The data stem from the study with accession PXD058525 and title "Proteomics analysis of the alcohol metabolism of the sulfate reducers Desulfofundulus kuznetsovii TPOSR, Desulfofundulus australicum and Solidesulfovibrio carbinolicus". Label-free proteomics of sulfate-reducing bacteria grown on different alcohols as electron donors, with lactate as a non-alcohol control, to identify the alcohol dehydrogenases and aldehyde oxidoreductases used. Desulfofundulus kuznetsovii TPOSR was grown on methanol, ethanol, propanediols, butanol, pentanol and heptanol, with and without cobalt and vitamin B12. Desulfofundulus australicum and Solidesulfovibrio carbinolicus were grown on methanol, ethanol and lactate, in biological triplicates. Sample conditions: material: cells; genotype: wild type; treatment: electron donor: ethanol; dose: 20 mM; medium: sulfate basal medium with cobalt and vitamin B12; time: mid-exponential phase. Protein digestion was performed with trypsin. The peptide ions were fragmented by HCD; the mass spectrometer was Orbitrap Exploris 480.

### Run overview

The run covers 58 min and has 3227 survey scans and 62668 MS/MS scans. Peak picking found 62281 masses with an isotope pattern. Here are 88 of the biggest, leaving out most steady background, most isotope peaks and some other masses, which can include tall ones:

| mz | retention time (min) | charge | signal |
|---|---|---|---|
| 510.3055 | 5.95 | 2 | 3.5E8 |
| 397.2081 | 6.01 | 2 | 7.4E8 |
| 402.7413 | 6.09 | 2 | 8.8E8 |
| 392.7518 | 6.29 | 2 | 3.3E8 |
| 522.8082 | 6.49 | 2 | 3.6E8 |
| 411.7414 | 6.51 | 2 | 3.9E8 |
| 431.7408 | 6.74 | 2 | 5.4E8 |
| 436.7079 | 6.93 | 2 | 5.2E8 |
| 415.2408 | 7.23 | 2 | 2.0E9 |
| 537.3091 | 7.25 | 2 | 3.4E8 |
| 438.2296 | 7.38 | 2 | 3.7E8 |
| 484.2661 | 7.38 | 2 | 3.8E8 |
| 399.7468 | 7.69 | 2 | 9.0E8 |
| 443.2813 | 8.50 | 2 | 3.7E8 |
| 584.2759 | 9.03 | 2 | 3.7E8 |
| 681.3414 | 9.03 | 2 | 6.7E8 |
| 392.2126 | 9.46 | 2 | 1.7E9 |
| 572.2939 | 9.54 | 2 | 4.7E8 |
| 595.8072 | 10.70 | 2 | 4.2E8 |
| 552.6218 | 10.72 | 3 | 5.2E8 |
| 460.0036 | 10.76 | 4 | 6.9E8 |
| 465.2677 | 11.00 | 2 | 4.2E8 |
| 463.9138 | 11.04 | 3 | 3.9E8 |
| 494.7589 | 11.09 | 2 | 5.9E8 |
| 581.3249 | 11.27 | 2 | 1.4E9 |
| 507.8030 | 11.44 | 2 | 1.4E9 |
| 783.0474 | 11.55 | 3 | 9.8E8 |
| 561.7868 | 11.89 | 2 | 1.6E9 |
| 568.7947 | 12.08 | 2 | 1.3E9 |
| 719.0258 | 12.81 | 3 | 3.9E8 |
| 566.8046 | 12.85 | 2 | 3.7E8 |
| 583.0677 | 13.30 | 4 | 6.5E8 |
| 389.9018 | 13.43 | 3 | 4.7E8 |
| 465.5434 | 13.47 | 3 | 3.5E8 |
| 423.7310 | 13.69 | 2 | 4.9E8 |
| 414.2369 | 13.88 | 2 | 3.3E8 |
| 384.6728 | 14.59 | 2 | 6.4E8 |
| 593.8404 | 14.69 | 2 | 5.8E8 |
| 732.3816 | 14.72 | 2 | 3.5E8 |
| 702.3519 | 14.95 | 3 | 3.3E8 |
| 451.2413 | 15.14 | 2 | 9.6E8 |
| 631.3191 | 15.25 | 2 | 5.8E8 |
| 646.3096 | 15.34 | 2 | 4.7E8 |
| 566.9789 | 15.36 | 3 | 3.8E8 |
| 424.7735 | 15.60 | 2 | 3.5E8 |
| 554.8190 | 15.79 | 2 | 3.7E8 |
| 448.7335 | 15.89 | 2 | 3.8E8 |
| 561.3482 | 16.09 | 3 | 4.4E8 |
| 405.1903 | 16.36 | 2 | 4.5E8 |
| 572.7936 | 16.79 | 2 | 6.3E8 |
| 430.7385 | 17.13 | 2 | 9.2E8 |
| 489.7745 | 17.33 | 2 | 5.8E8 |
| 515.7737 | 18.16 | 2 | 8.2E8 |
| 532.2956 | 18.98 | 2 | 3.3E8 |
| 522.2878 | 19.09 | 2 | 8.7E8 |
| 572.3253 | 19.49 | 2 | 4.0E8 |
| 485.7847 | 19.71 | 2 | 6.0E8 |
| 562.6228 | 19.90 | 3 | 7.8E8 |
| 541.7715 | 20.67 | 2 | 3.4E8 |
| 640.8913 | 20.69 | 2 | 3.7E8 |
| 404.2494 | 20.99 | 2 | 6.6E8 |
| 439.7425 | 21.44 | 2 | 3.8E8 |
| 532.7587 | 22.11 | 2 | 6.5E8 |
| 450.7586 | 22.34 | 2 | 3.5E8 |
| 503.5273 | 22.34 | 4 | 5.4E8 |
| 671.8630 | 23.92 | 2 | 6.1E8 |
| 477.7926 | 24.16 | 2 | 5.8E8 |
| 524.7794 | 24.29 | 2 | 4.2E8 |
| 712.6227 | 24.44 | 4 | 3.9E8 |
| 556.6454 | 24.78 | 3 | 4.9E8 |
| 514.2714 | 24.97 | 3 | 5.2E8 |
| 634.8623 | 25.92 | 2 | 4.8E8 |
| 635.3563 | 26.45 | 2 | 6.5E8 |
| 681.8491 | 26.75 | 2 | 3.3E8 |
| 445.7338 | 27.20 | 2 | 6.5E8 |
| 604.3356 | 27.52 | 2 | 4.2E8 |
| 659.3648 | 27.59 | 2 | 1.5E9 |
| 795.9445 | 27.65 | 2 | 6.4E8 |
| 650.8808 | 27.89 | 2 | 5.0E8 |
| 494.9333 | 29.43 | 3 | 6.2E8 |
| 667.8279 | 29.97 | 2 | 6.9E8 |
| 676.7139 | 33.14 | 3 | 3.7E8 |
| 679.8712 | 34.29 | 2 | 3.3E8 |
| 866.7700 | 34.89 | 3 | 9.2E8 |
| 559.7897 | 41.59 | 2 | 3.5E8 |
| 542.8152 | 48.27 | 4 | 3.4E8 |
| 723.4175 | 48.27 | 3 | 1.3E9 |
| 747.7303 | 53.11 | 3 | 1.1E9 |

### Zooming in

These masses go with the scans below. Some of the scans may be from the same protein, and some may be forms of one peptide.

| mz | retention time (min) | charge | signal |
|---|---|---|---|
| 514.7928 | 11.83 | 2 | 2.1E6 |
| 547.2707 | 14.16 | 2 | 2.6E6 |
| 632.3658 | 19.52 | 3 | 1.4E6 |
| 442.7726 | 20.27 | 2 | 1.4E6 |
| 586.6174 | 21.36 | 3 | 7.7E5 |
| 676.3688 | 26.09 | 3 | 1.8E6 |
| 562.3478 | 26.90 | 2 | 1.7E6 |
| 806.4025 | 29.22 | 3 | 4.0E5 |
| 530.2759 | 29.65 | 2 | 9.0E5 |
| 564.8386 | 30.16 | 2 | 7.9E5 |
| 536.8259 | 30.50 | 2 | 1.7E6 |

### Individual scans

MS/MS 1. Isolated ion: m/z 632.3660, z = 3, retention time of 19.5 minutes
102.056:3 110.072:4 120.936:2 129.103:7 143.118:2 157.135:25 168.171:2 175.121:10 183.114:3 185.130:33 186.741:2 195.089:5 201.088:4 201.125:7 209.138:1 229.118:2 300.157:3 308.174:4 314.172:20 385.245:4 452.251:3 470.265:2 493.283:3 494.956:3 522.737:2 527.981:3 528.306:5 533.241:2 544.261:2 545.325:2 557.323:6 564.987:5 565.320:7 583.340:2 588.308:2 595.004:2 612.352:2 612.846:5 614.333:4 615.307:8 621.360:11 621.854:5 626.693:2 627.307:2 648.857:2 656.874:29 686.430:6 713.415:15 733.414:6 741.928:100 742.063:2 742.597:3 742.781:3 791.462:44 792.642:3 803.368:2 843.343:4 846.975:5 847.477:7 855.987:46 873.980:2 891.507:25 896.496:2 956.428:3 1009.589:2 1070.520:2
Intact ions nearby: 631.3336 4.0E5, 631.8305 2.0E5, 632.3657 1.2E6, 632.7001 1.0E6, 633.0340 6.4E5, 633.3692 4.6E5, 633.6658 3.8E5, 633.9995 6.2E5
Hits: {"LAEVGLAQSPKDRELLR": "99%"}
From: Tetratricopeptide repeat protein (C3Y92_16260, A0A4P6HR59, Solidesulfovibrio carbinolicus)
Fragment ions: y1 +R at 175.12; y5 at 686.43; y9^2 at 557.32; y10^2 +Q at 621.36; y11^2 +A at 656.87; y12^2 +L at 713.42; y13^2 +G at 741.93; y14^2 +V at 791.46; y15^2 +E at 855.99; y16^2 +A at 891.51; b2 +LA at 185.13; b3 +E at 314.17; b5 +VG at 470.27; b6 +L at 583.34; y8-NH3 at 1009.59; y10-H2O^2 at 612.35; y10-NH3^2 at 612.85; y13-NH3^2 at 733.41; y15-H2O^2 at 846.98; y15-NH3^2 at 847.48; b5-H2O at 452.25; a2 at 157.14; parent-NH3^3 at 626.69; int AE at 201.09; int EV-CO at 201.13; int EV at 229.12; int AEV at 300.16; imm E at 102.06

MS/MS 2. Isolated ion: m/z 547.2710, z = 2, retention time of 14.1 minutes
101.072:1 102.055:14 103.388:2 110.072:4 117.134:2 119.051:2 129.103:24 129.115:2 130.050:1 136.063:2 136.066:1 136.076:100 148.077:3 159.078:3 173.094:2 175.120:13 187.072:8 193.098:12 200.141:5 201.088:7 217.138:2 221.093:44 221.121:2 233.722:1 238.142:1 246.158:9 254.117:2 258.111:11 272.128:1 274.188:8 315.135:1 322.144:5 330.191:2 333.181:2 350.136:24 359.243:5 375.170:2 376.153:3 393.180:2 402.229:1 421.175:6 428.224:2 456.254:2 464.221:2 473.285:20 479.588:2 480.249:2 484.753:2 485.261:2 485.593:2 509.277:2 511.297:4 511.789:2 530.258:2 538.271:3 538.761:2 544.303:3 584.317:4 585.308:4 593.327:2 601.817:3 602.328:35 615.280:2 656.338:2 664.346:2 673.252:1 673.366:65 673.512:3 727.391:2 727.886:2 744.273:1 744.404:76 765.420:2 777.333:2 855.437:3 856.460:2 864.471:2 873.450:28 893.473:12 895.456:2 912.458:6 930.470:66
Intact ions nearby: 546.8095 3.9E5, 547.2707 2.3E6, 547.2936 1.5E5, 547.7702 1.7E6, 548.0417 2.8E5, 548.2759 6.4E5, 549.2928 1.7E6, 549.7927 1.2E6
Hits: {"YGEAAENLAR": "99%"}
From: Tetratricopeptide repeat protein (C3Y92_16260, A0A4P6HR59, Solidesulfovibrio carbinolicus)
Fragment ions: y1 +R at 175.12; y2 +A at 246.16; y3 +L at 359.24; y4 +N at 473.29; y5 +E at 602.33; y6 +A at 673.37; y7 +A at 744.40; y8 +E at 873.45; y9 +G at 930.47; b2 +YG at 221.09; b3 +E at 350.14; b4 +A at 421.18; y4-NH3 at 456.25; y5-H2O at 584.32; y5-NH3 at 585.31; y6-NH3 at 656.34; y8-H2O at 855.44; y8-H2O^2 at 428.22; y9-H2O at 912.46; a2 at 193.10; a3 at 322.14; a4 at 393.18; parent-H2O^2 at 538.27; parent-NH3^2 at 538.76; int GE-CO at 159.08; int EA-CO at 173.09; int GE at 187.07; int EA at 201.09; int EAA-H2O at 254.12; int GEA at 258.11; int EAA at 272.13; imm E at 102.06; imm R at 129.12; imm Y at 136.08
Likely also present: AKGATALFGEK (2+), giving b2 at 200.14; y3 at 333.18; y4 at 480.25; y7 at 765.42; y9 at 893.47

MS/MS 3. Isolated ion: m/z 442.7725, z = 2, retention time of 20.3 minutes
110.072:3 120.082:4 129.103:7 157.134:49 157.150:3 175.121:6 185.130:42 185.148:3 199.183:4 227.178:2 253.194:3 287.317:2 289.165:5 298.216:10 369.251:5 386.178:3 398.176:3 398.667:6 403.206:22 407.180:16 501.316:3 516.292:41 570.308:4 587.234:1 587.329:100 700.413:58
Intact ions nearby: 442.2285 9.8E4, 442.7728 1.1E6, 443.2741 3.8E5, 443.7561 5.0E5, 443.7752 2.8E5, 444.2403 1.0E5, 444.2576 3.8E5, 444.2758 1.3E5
Hits: {"ALIALNGGR": "99%"}
From: Tetratricopeptide repeat protein (C3Y92_16260, A0A4P6HR59, Solidesulfovibrio carbinolicus)
Fragment ions: y1 +R at 175.12; y3 +GG at 289.17; y4 +N at 403.21; y5 +L at 516.29; y6 +A at 587.33; y7 +I at 700.41; b2 +AL at 185.13; b3 +I at 298.22; b4 +A at 369.25; y4-NH3 at 386.18; y6-NH3 at 570.31; a2 at 157.13; int LI-CO at 199.18; int LI at 227.18

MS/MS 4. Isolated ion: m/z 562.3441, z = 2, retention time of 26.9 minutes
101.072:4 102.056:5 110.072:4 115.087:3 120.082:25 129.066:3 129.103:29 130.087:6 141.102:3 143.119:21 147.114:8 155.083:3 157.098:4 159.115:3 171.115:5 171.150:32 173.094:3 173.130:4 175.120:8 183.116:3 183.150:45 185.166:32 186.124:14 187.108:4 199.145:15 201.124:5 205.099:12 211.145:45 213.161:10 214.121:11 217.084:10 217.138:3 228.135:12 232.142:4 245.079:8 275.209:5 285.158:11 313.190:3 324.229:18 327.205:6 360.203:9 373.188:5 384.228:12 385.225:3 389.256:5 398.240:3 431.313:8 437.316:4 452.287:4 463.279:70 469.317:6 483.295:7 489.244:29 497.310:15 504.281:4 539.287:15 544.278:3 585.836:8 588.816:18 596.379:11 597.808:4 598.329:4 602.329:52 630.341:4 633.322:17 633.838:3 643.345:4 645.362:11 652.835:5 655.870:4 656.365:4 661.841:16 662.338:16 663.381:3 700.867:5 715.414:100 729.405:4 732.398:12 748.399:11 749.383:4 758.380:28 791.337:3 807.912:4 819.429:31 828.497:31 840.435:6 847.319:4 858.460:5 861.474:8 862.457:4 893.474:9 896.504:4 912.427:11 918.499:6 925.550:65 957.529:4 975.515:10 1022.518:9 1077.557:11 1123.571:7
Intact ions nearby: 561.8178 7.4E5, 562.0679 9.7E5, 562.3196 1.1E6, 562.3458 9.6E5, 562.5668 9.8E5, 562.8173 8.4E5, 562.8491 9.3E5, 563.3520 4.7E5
Hits: {"VVPLLIEQGR": "90%"}
From: Tetratricopeptide repeat protein (C3Y92_16260, A0A4P6HR59, Solidesulfovibrio carbinolicus)
Fragment ions: y1 +R at 175.12; y2 +G at 232.14; y3 +Q at 360.20; y4 +E at 489.24; y5 +I at 602.33; y6 +L at 715.41; y7 +L at 828.50; y8 +P at 925.55; y8^2 at 463.28; b2 +VV at 199.15; a2 at 171.15; int PLL at 324.23; int PLLI at 437.32; imm Q at 101.07; imm E at 102.06
Likely also present: IVGGVAVINVGAATETEMKEKK (4+), giving y1 at 147.11; b2 at 213.16; y2 at 275.21; b4 at 327.21; b6 at 497.31; b7 at 596.38; y8 at 1022.52; y9 at 1123.57

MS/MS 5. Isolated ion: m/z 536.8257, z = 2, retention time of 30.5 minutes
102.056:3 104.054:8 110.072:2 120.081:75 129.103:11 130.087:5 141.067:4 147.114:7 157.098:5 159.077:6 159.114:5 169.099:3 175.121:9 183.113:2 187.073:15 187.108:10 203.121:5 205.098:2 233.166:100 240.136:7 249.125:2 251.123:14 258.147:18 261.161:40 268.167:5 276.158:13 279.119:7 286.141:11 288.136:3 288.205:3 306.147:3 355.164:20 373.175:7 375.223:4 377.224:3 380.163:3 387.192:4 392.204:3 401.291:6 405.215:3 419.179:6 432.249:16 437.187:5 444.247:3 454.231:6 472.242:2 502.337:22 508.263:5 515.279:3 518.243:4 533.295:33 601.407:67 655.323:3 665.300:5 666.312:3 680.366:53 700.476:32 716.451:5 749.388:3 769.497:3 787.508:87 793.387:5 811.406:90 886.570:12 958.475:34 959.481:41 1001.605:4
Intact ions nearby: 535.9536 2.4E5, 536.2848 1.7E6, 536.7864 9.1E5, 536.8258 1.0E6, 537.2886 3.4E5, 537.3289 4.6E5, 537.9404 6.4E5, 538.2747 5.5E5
Hits: {"ADVSVVTLLR": "99%"}
From: Tetratricopeptide repeat protein (C3Y92_16260, A0A4P6HR59, Solidesulfovibrio carbinolicus)
Fragment ions: y1 +R at 175.12; y2 +L at 288.21; y3 +L at 401.29; y4 +T at 502.34; y5 +V at 601.41; y6 +V at 700.48; y7 +S at 787.51; y8 +V at 886.57; y9 +D at 1001.61; b2 +AD at 187.07; b3 +V at 286.14; b4 +S at 373.18; b5 +V at 472.24; y7-H2O at 769.50; b4-H2O at 355.16; b5-H2O at 454.23; a2 at 159.08; a3 at 258.15; a5 at 444.25

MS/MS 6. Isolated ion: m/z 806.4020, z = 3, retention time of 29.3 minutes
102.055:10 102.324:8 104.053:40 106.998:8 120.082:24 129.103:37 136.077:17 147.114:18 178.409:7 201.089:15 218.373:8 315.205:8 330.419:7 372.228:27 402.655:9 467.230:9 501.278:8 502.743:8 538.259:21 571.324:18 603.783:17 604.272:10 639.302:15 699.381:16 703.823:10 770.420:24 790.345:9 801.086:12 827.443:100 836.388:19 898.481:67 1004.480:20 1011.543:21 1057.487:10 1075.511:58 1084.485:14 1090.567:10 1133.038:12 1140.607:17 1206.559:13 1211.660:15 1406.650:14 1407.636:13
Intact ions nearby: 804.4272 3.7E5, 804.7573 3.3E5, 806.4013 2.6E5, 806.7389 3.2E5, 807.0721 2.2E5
Hits: {"LTAGYASGDPAAMAELAGAQAQGPAK": "99%"}
From: Tetratricopeptide repeat protein (C3Y92_16260, A0A4P6HR59, Solidesulfovibrio carbinolicus)
Fragment ions: y1 +K at 147.11; y3 +PA at 315.21; y4 +G at 372.23; y6 +AQ at 571.32; y7 +Q at 699.38; y8 +A at 770.42; y9 +G at 827.44; y10 +A at 898.48; y12 +EL at 1140.61; y13 +A at 1211.66; b9 at 836.39; b11 +PA at 1004.48; b12 +A at 1075.51; b13 +M at 1206.56; b15 +AE at 1406.65; y1-H2O at 129.10; b12-H2O at 1057.49; int AE at 201.09; imm E at 102.06; imm M at 104.05; imm Y at 136.08

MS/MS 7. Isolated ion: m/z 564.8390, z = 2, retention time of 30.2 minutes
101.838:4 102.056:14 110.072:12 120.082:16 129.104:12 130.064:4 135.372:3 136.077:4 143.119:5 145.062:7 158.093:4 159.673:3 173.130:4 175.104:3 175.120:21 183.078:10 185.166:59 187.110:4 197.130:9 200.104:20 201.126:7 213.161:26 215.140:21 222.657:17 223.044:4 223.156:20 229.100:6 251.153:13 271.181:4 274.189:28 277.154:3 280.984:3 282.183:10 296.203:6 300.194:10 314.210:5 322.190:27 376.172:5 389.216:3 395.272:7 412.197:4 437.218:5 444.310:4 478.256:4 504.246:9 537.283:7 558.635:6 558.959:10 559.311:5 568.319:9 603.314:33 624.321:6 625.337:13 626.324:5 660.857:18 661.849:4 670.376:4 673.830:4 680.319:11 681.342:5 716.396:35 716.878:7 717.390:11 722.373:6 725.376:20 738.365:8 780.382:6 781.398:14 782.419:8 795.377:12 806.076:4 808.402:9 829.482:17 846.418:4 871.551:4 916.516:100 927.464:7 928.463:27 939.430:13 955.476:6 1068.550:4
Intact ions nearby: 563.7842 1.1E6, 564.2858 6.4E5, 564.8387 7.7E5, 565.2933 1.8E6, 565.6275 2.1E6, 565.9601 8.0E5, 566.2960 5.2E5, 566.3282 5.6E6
Hits: {"VISLLVDDVR": "99%"}
From: Tetratricopeptide repeat protein (C3Y92_16260, A0A4P6HR59, Solidesulfovibrio carbinolicus)
Fragment ions: y1 +R at 175.12; y2 +V at 274.19; y3 +D at 389.22; y4 +D at 504.25; y5 +V at 603.31; y6 +L at 716.40; y7 +L at 829.48; y8 +S at 916.52; b2 +VI at 213.16; b3 +S at 300.19; y1-NH3 at 158.09; b3-H2O at 282.18; b4-H2O at 395.27; a2 at 185.17; int ISL at 314.21

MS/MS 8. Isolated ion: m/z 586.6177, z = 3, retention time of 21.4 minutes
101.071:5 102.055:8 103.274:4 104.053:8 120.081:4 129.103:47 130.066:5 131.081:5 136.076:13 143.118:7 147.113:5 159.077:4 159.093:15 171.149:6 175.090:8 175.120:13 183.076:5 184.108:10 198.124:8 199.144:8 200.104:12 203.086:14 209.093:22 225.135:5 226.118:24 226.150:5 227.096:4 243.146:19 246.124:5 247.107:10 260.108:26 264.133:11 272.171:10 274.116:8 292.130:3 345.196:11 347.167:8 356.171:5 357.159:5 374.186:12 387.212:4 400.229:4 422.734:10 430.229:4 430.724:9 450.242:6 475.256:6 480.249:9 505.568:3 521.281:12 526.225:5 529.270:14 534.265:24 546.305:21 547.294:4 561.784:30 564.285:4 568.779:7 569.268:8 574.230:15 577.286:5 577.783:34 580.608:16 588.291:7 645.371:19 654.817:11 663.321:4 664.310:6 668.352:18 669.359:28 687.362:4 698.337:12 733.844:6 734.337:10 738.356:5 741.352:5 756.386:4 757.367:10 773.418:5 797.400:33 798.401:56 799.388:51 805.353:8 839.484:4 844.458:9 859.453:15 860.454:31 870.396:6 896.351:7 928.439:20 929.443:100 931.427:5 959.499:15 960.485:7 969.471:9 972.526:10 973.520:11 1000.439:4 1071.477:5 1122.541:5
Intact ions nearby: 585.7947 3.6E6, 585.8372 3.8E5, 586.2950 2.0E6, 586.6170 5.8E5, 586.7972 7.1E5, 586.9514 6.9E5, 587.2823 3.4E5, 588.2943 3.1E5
Hits: {"QYASWYDAQVAKGDR": "99%"}
From: Tetratricopeptide repeat protein (C3Y92_16260, A0A4P6HR59, Solidesulfovibrio carbinolicus)
Fragment ions: y1 +R at 175.12; y3 +GD at 347.17; y4 +K at 475.26; y5 +A at 546.31; y6 +V at 645.37; y7 +Q at 773.42; y7^2 at 387.21; y8 +A at 844.46; y8^2 at 422.73; y9 +D at 959.50; y9^2 at 480.25; y10 +Y at 1122.54; y10^2 at 561.78; y11^2 +W at 654.82; y12^2 +S at 698.34; y13^2 +A at 733.84; b2 +QY at 292.13; y5-NH3 at 529.27; y7-NH3 at 756.39; b2-H2O at 274.12; b7-H2O at 896.35; a1 at 101.07; a2 at 264.13; parent-H2O^3 at 580.61; imm Y at 136.08; imm W at 159.09
Likely also present: NKMEFAFAGR (2+), giving b2 at 243.15; b3 at 374.19; y4 at 450.24; y5 at 521.28; y6 at 668.35; y8 at 928.44

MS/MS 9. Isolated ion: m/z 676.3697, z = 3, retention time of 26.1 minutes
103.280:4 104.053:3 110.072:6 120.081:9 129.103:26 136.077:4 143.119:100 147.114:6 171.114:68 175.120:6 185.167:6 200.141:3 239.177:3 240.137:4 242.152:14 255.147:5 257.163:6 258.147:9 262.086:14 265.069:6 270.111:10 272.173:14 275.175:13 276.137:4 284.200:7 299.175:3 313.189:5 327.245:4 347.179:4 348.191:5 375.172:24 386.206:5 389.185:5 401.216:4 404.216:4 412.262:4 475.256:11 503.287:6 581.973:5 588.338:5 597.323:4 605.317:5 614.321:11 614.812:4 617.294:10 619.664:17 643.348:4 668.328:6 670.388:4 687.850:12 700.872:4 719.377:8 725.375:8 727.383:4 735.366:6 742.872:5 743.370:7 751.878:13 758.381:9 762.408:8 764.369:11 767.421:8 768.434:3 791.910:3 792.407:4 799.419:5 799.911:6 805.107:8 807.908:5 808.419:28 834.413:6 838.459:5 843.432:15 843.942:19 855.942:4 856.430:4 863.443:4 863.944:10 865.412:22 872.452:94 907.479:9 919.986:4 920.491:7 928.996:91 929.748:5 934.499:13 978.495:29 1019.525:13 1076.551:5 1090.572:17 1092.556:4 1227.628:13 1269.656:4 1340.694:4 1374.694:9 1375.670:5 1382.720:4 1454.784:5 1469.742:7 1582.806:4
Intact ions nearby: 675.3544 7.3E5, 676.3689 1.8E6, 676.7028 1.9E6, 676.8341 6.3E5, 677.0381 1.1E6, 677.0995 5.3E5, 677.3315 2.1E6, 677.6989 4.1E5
Hits: {"AVLGALQFHAGKDMLAEQK": "99%"}
From: Tetratricopeptide repeat protein (C3Y92_16260, A0A4P6HR59, Solidesulfovibrio carbinolicus)
Fragment ions: y1 +K at 147.11; y2 +Q at 275.18; y3 +E at 404.22; y4 +A at 475.26; y5 +L at 588.34; y6 +M at 719.38; y7 +D at 834.41; y9 +GK at 1019.53; y10 +A at 1090.57; y11 +H at 1227.63; y11^2 at 614.32; y12 +F at 1374.69; y12^2 at 687.85; y13^2 +Q at 751.88; y14^2 +L at 808.42; y15^2 +A at 843.94; y16^2 +G at 872.45; y16^3 at 581.97; y17^2 +L at 929.00; y17^3 at 619.66; b2 +AV at 171.11; b3 +L at 284.20; b5 +GA at 412.26; y1-H2O at 129.10; y2-H2O at 257.16; y2-NH3 at 258.15; y3-H2O at 386.21; y11-H2O^2 at 605.32; y13-H2O^2 at 742.87; y13-NH3^2 at 743.37; y14-H2O^2 at 799.42; y14-NH3^2 at 799.91; y16-H2O^2 at 863.44; y16-NH3^2 at 863.94; y17-H2O^2 at 919.99; b9-NH3 at 920.49; a2 at 143.12; int LQ at 242.15; int QF at 276.14; int ALQ at 313.19; int KDM at 375.17; imm M at 104.05; imm H at 110.07; imm F at 120.08

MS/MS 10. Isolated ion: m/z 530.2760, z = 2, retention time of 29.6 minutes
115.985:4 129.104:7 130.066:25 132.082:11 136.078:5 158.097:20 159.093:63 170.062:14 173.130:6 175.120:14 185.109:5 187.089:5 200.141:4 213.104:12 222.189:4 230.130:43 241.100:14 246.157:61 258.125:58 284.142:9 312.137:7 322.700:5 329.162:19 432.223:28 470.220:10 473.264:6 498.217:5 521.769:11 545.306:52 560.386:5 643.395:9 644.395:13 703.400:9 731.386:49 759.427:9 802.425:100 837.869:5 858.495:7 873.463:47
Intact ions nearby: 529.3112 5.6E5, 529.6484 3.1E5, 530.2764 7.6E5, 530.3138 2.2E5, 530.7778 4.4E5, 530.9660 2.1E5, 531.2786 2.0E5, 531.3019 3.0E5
Hits: {"WAAWIADAR": "99%"}
From: Tetratricopeptide repeat protein (C3Y92_16260, A0A4P6HR59, Solidesulfovibrio carbinolicus)
Fragment ions: y1 +R at 175.12; y2 +A at 246.16; y4 +AD at 432.22; y5 +I at 545.31; y6 +W at 731.39; y7 +A at 802.43; y8 +A at 873.46; b2 +WA at 258.13; b3 +A at 329.16; a2 at 230.13; imm W at 159.09

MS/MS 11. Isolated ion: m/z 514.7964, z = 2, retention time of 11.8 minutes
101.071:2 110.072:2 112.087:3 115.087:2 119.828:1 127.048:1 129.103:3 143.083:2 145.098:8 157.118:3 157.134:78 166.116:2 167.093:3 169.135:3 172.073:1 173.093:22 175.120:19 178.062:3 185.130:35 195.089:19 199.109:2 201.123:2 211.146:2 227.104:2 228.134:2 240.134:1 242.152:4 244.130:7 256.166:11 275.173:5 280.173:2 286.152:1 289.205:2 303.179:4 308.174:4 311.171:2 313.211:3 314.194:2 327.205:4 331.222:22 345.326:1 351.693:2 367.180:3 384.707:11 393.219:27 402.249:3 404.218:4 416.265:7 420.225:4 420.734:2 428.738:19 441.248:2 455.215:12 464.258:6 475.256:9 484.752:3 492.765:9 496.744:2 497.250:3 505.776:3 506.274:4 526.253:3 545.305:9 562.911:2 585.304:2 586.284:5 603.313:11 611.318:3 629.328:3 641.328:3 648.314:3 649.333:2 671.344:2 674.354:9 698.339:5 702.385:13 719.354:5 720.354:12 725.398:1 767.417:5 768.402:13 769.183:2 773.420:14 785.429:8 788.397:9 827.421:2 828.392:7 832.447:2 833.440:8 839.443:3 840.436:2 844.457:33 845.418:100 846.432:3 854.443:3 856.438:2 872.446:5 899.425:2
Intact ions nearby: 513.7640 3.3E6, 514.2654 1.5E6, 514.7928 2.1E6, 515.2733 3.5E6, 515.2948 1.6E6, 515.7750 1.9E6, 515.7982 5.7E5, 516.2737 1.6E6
Hits: {"ALAAVQAEAGK": "90%"}
From: Tetratricopeptide repeat protein (C3Y92_16260, A0A4P6HR59, Solidesulfovibrio carbinolicus)
Fragment ions: y3 +AGK at 275.17; y4 +E at 404.22; y5 +A at 475.26; y6 +Q at 603.31; y7 +V at 702.39; y7^2 at 351.69; y8 +A at 773.42; y9 +A at 844.46; b2 +AL at 185.13; b3 +A at 256.17; b4 +A at 327.21; y1-H2O at 129.10; y6-H2O at 585.30; y6-NH3 at 586.28; y9-NH3 at 827.42; a2 at 157.13; parent-NH3^2 at 506.27; int AAV at 242.15; imm Q at 101.07
Likely also present: GHIAMDNIR (2+), giving y1 at 175.12; b2 at 195.09; b3 at 308.17; y3 at 402.25; y5 at 648.31; y6 at 719.35

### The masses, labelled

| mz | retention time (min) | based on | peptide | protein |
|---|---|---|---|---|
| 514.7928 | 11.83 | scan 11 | ALAAVQAEAGK | Tetratricopeptide repeat protein (A0A4P6HR59) |
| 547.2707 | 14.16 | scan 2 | YGEAAENLAR | Tetratricopeptide repeat protein (A0A4P6HR59) |
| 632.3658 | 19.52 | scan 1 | LAEVGLAQSPKDRELLR | Tetratricopeptide repeat protein (A0A4P6HR59) |
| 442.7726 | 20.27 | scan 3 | ALIALNGGR | Tetratricopeptide repeat protein (A0A4P6HR59) |
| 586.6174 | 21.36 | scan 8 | QYASWYDAQVAKGDR | Tetratricopeptide repeat protein (A0A4P6HR59) |
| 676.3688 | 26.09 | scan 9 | AVLGALQFHAGKDMLAEQK | Tetratricopeptide repeat protein (A0A4P6HR59) |
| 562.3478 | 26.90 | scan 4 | VVPLLIEQGR | Tetratricopeptide repeat protein (A0A4P6HR59) |
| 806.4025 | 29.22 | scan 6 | LTAGYASGDPAAMAELAGAQAQGPAK | Tetratricopeptide repeat protein (A0A4P6HR59) |
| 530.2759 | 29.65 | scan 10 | WAAWIADAR | Tetratricopeptide repeat protein (A0A4P6HR59) |
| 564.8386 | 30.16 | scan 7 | VISLLVDDVR | Tetratricopeptide repeat protein (A0A4P6HR59) |
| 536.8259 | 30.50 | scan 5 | ADVSVVTLLR | Tetratricopeptide repeat protein (A0A4P6HR59) |

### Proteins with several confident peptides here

- Scans 1, 2, 3, 4, 5, 6, 7, 8, 9, 10 and 11: 11 peptides of Tetratricopeptide repeat protein (C3Y92_16260, A0A4P6HR59, Solidesulfovibrio carbinolicus). These scans cover residues 23-32, 168-212, 267-275, 339-357, 444-453, 591-601, 700-709, 715-729 and 818-834 of its 1619 residues.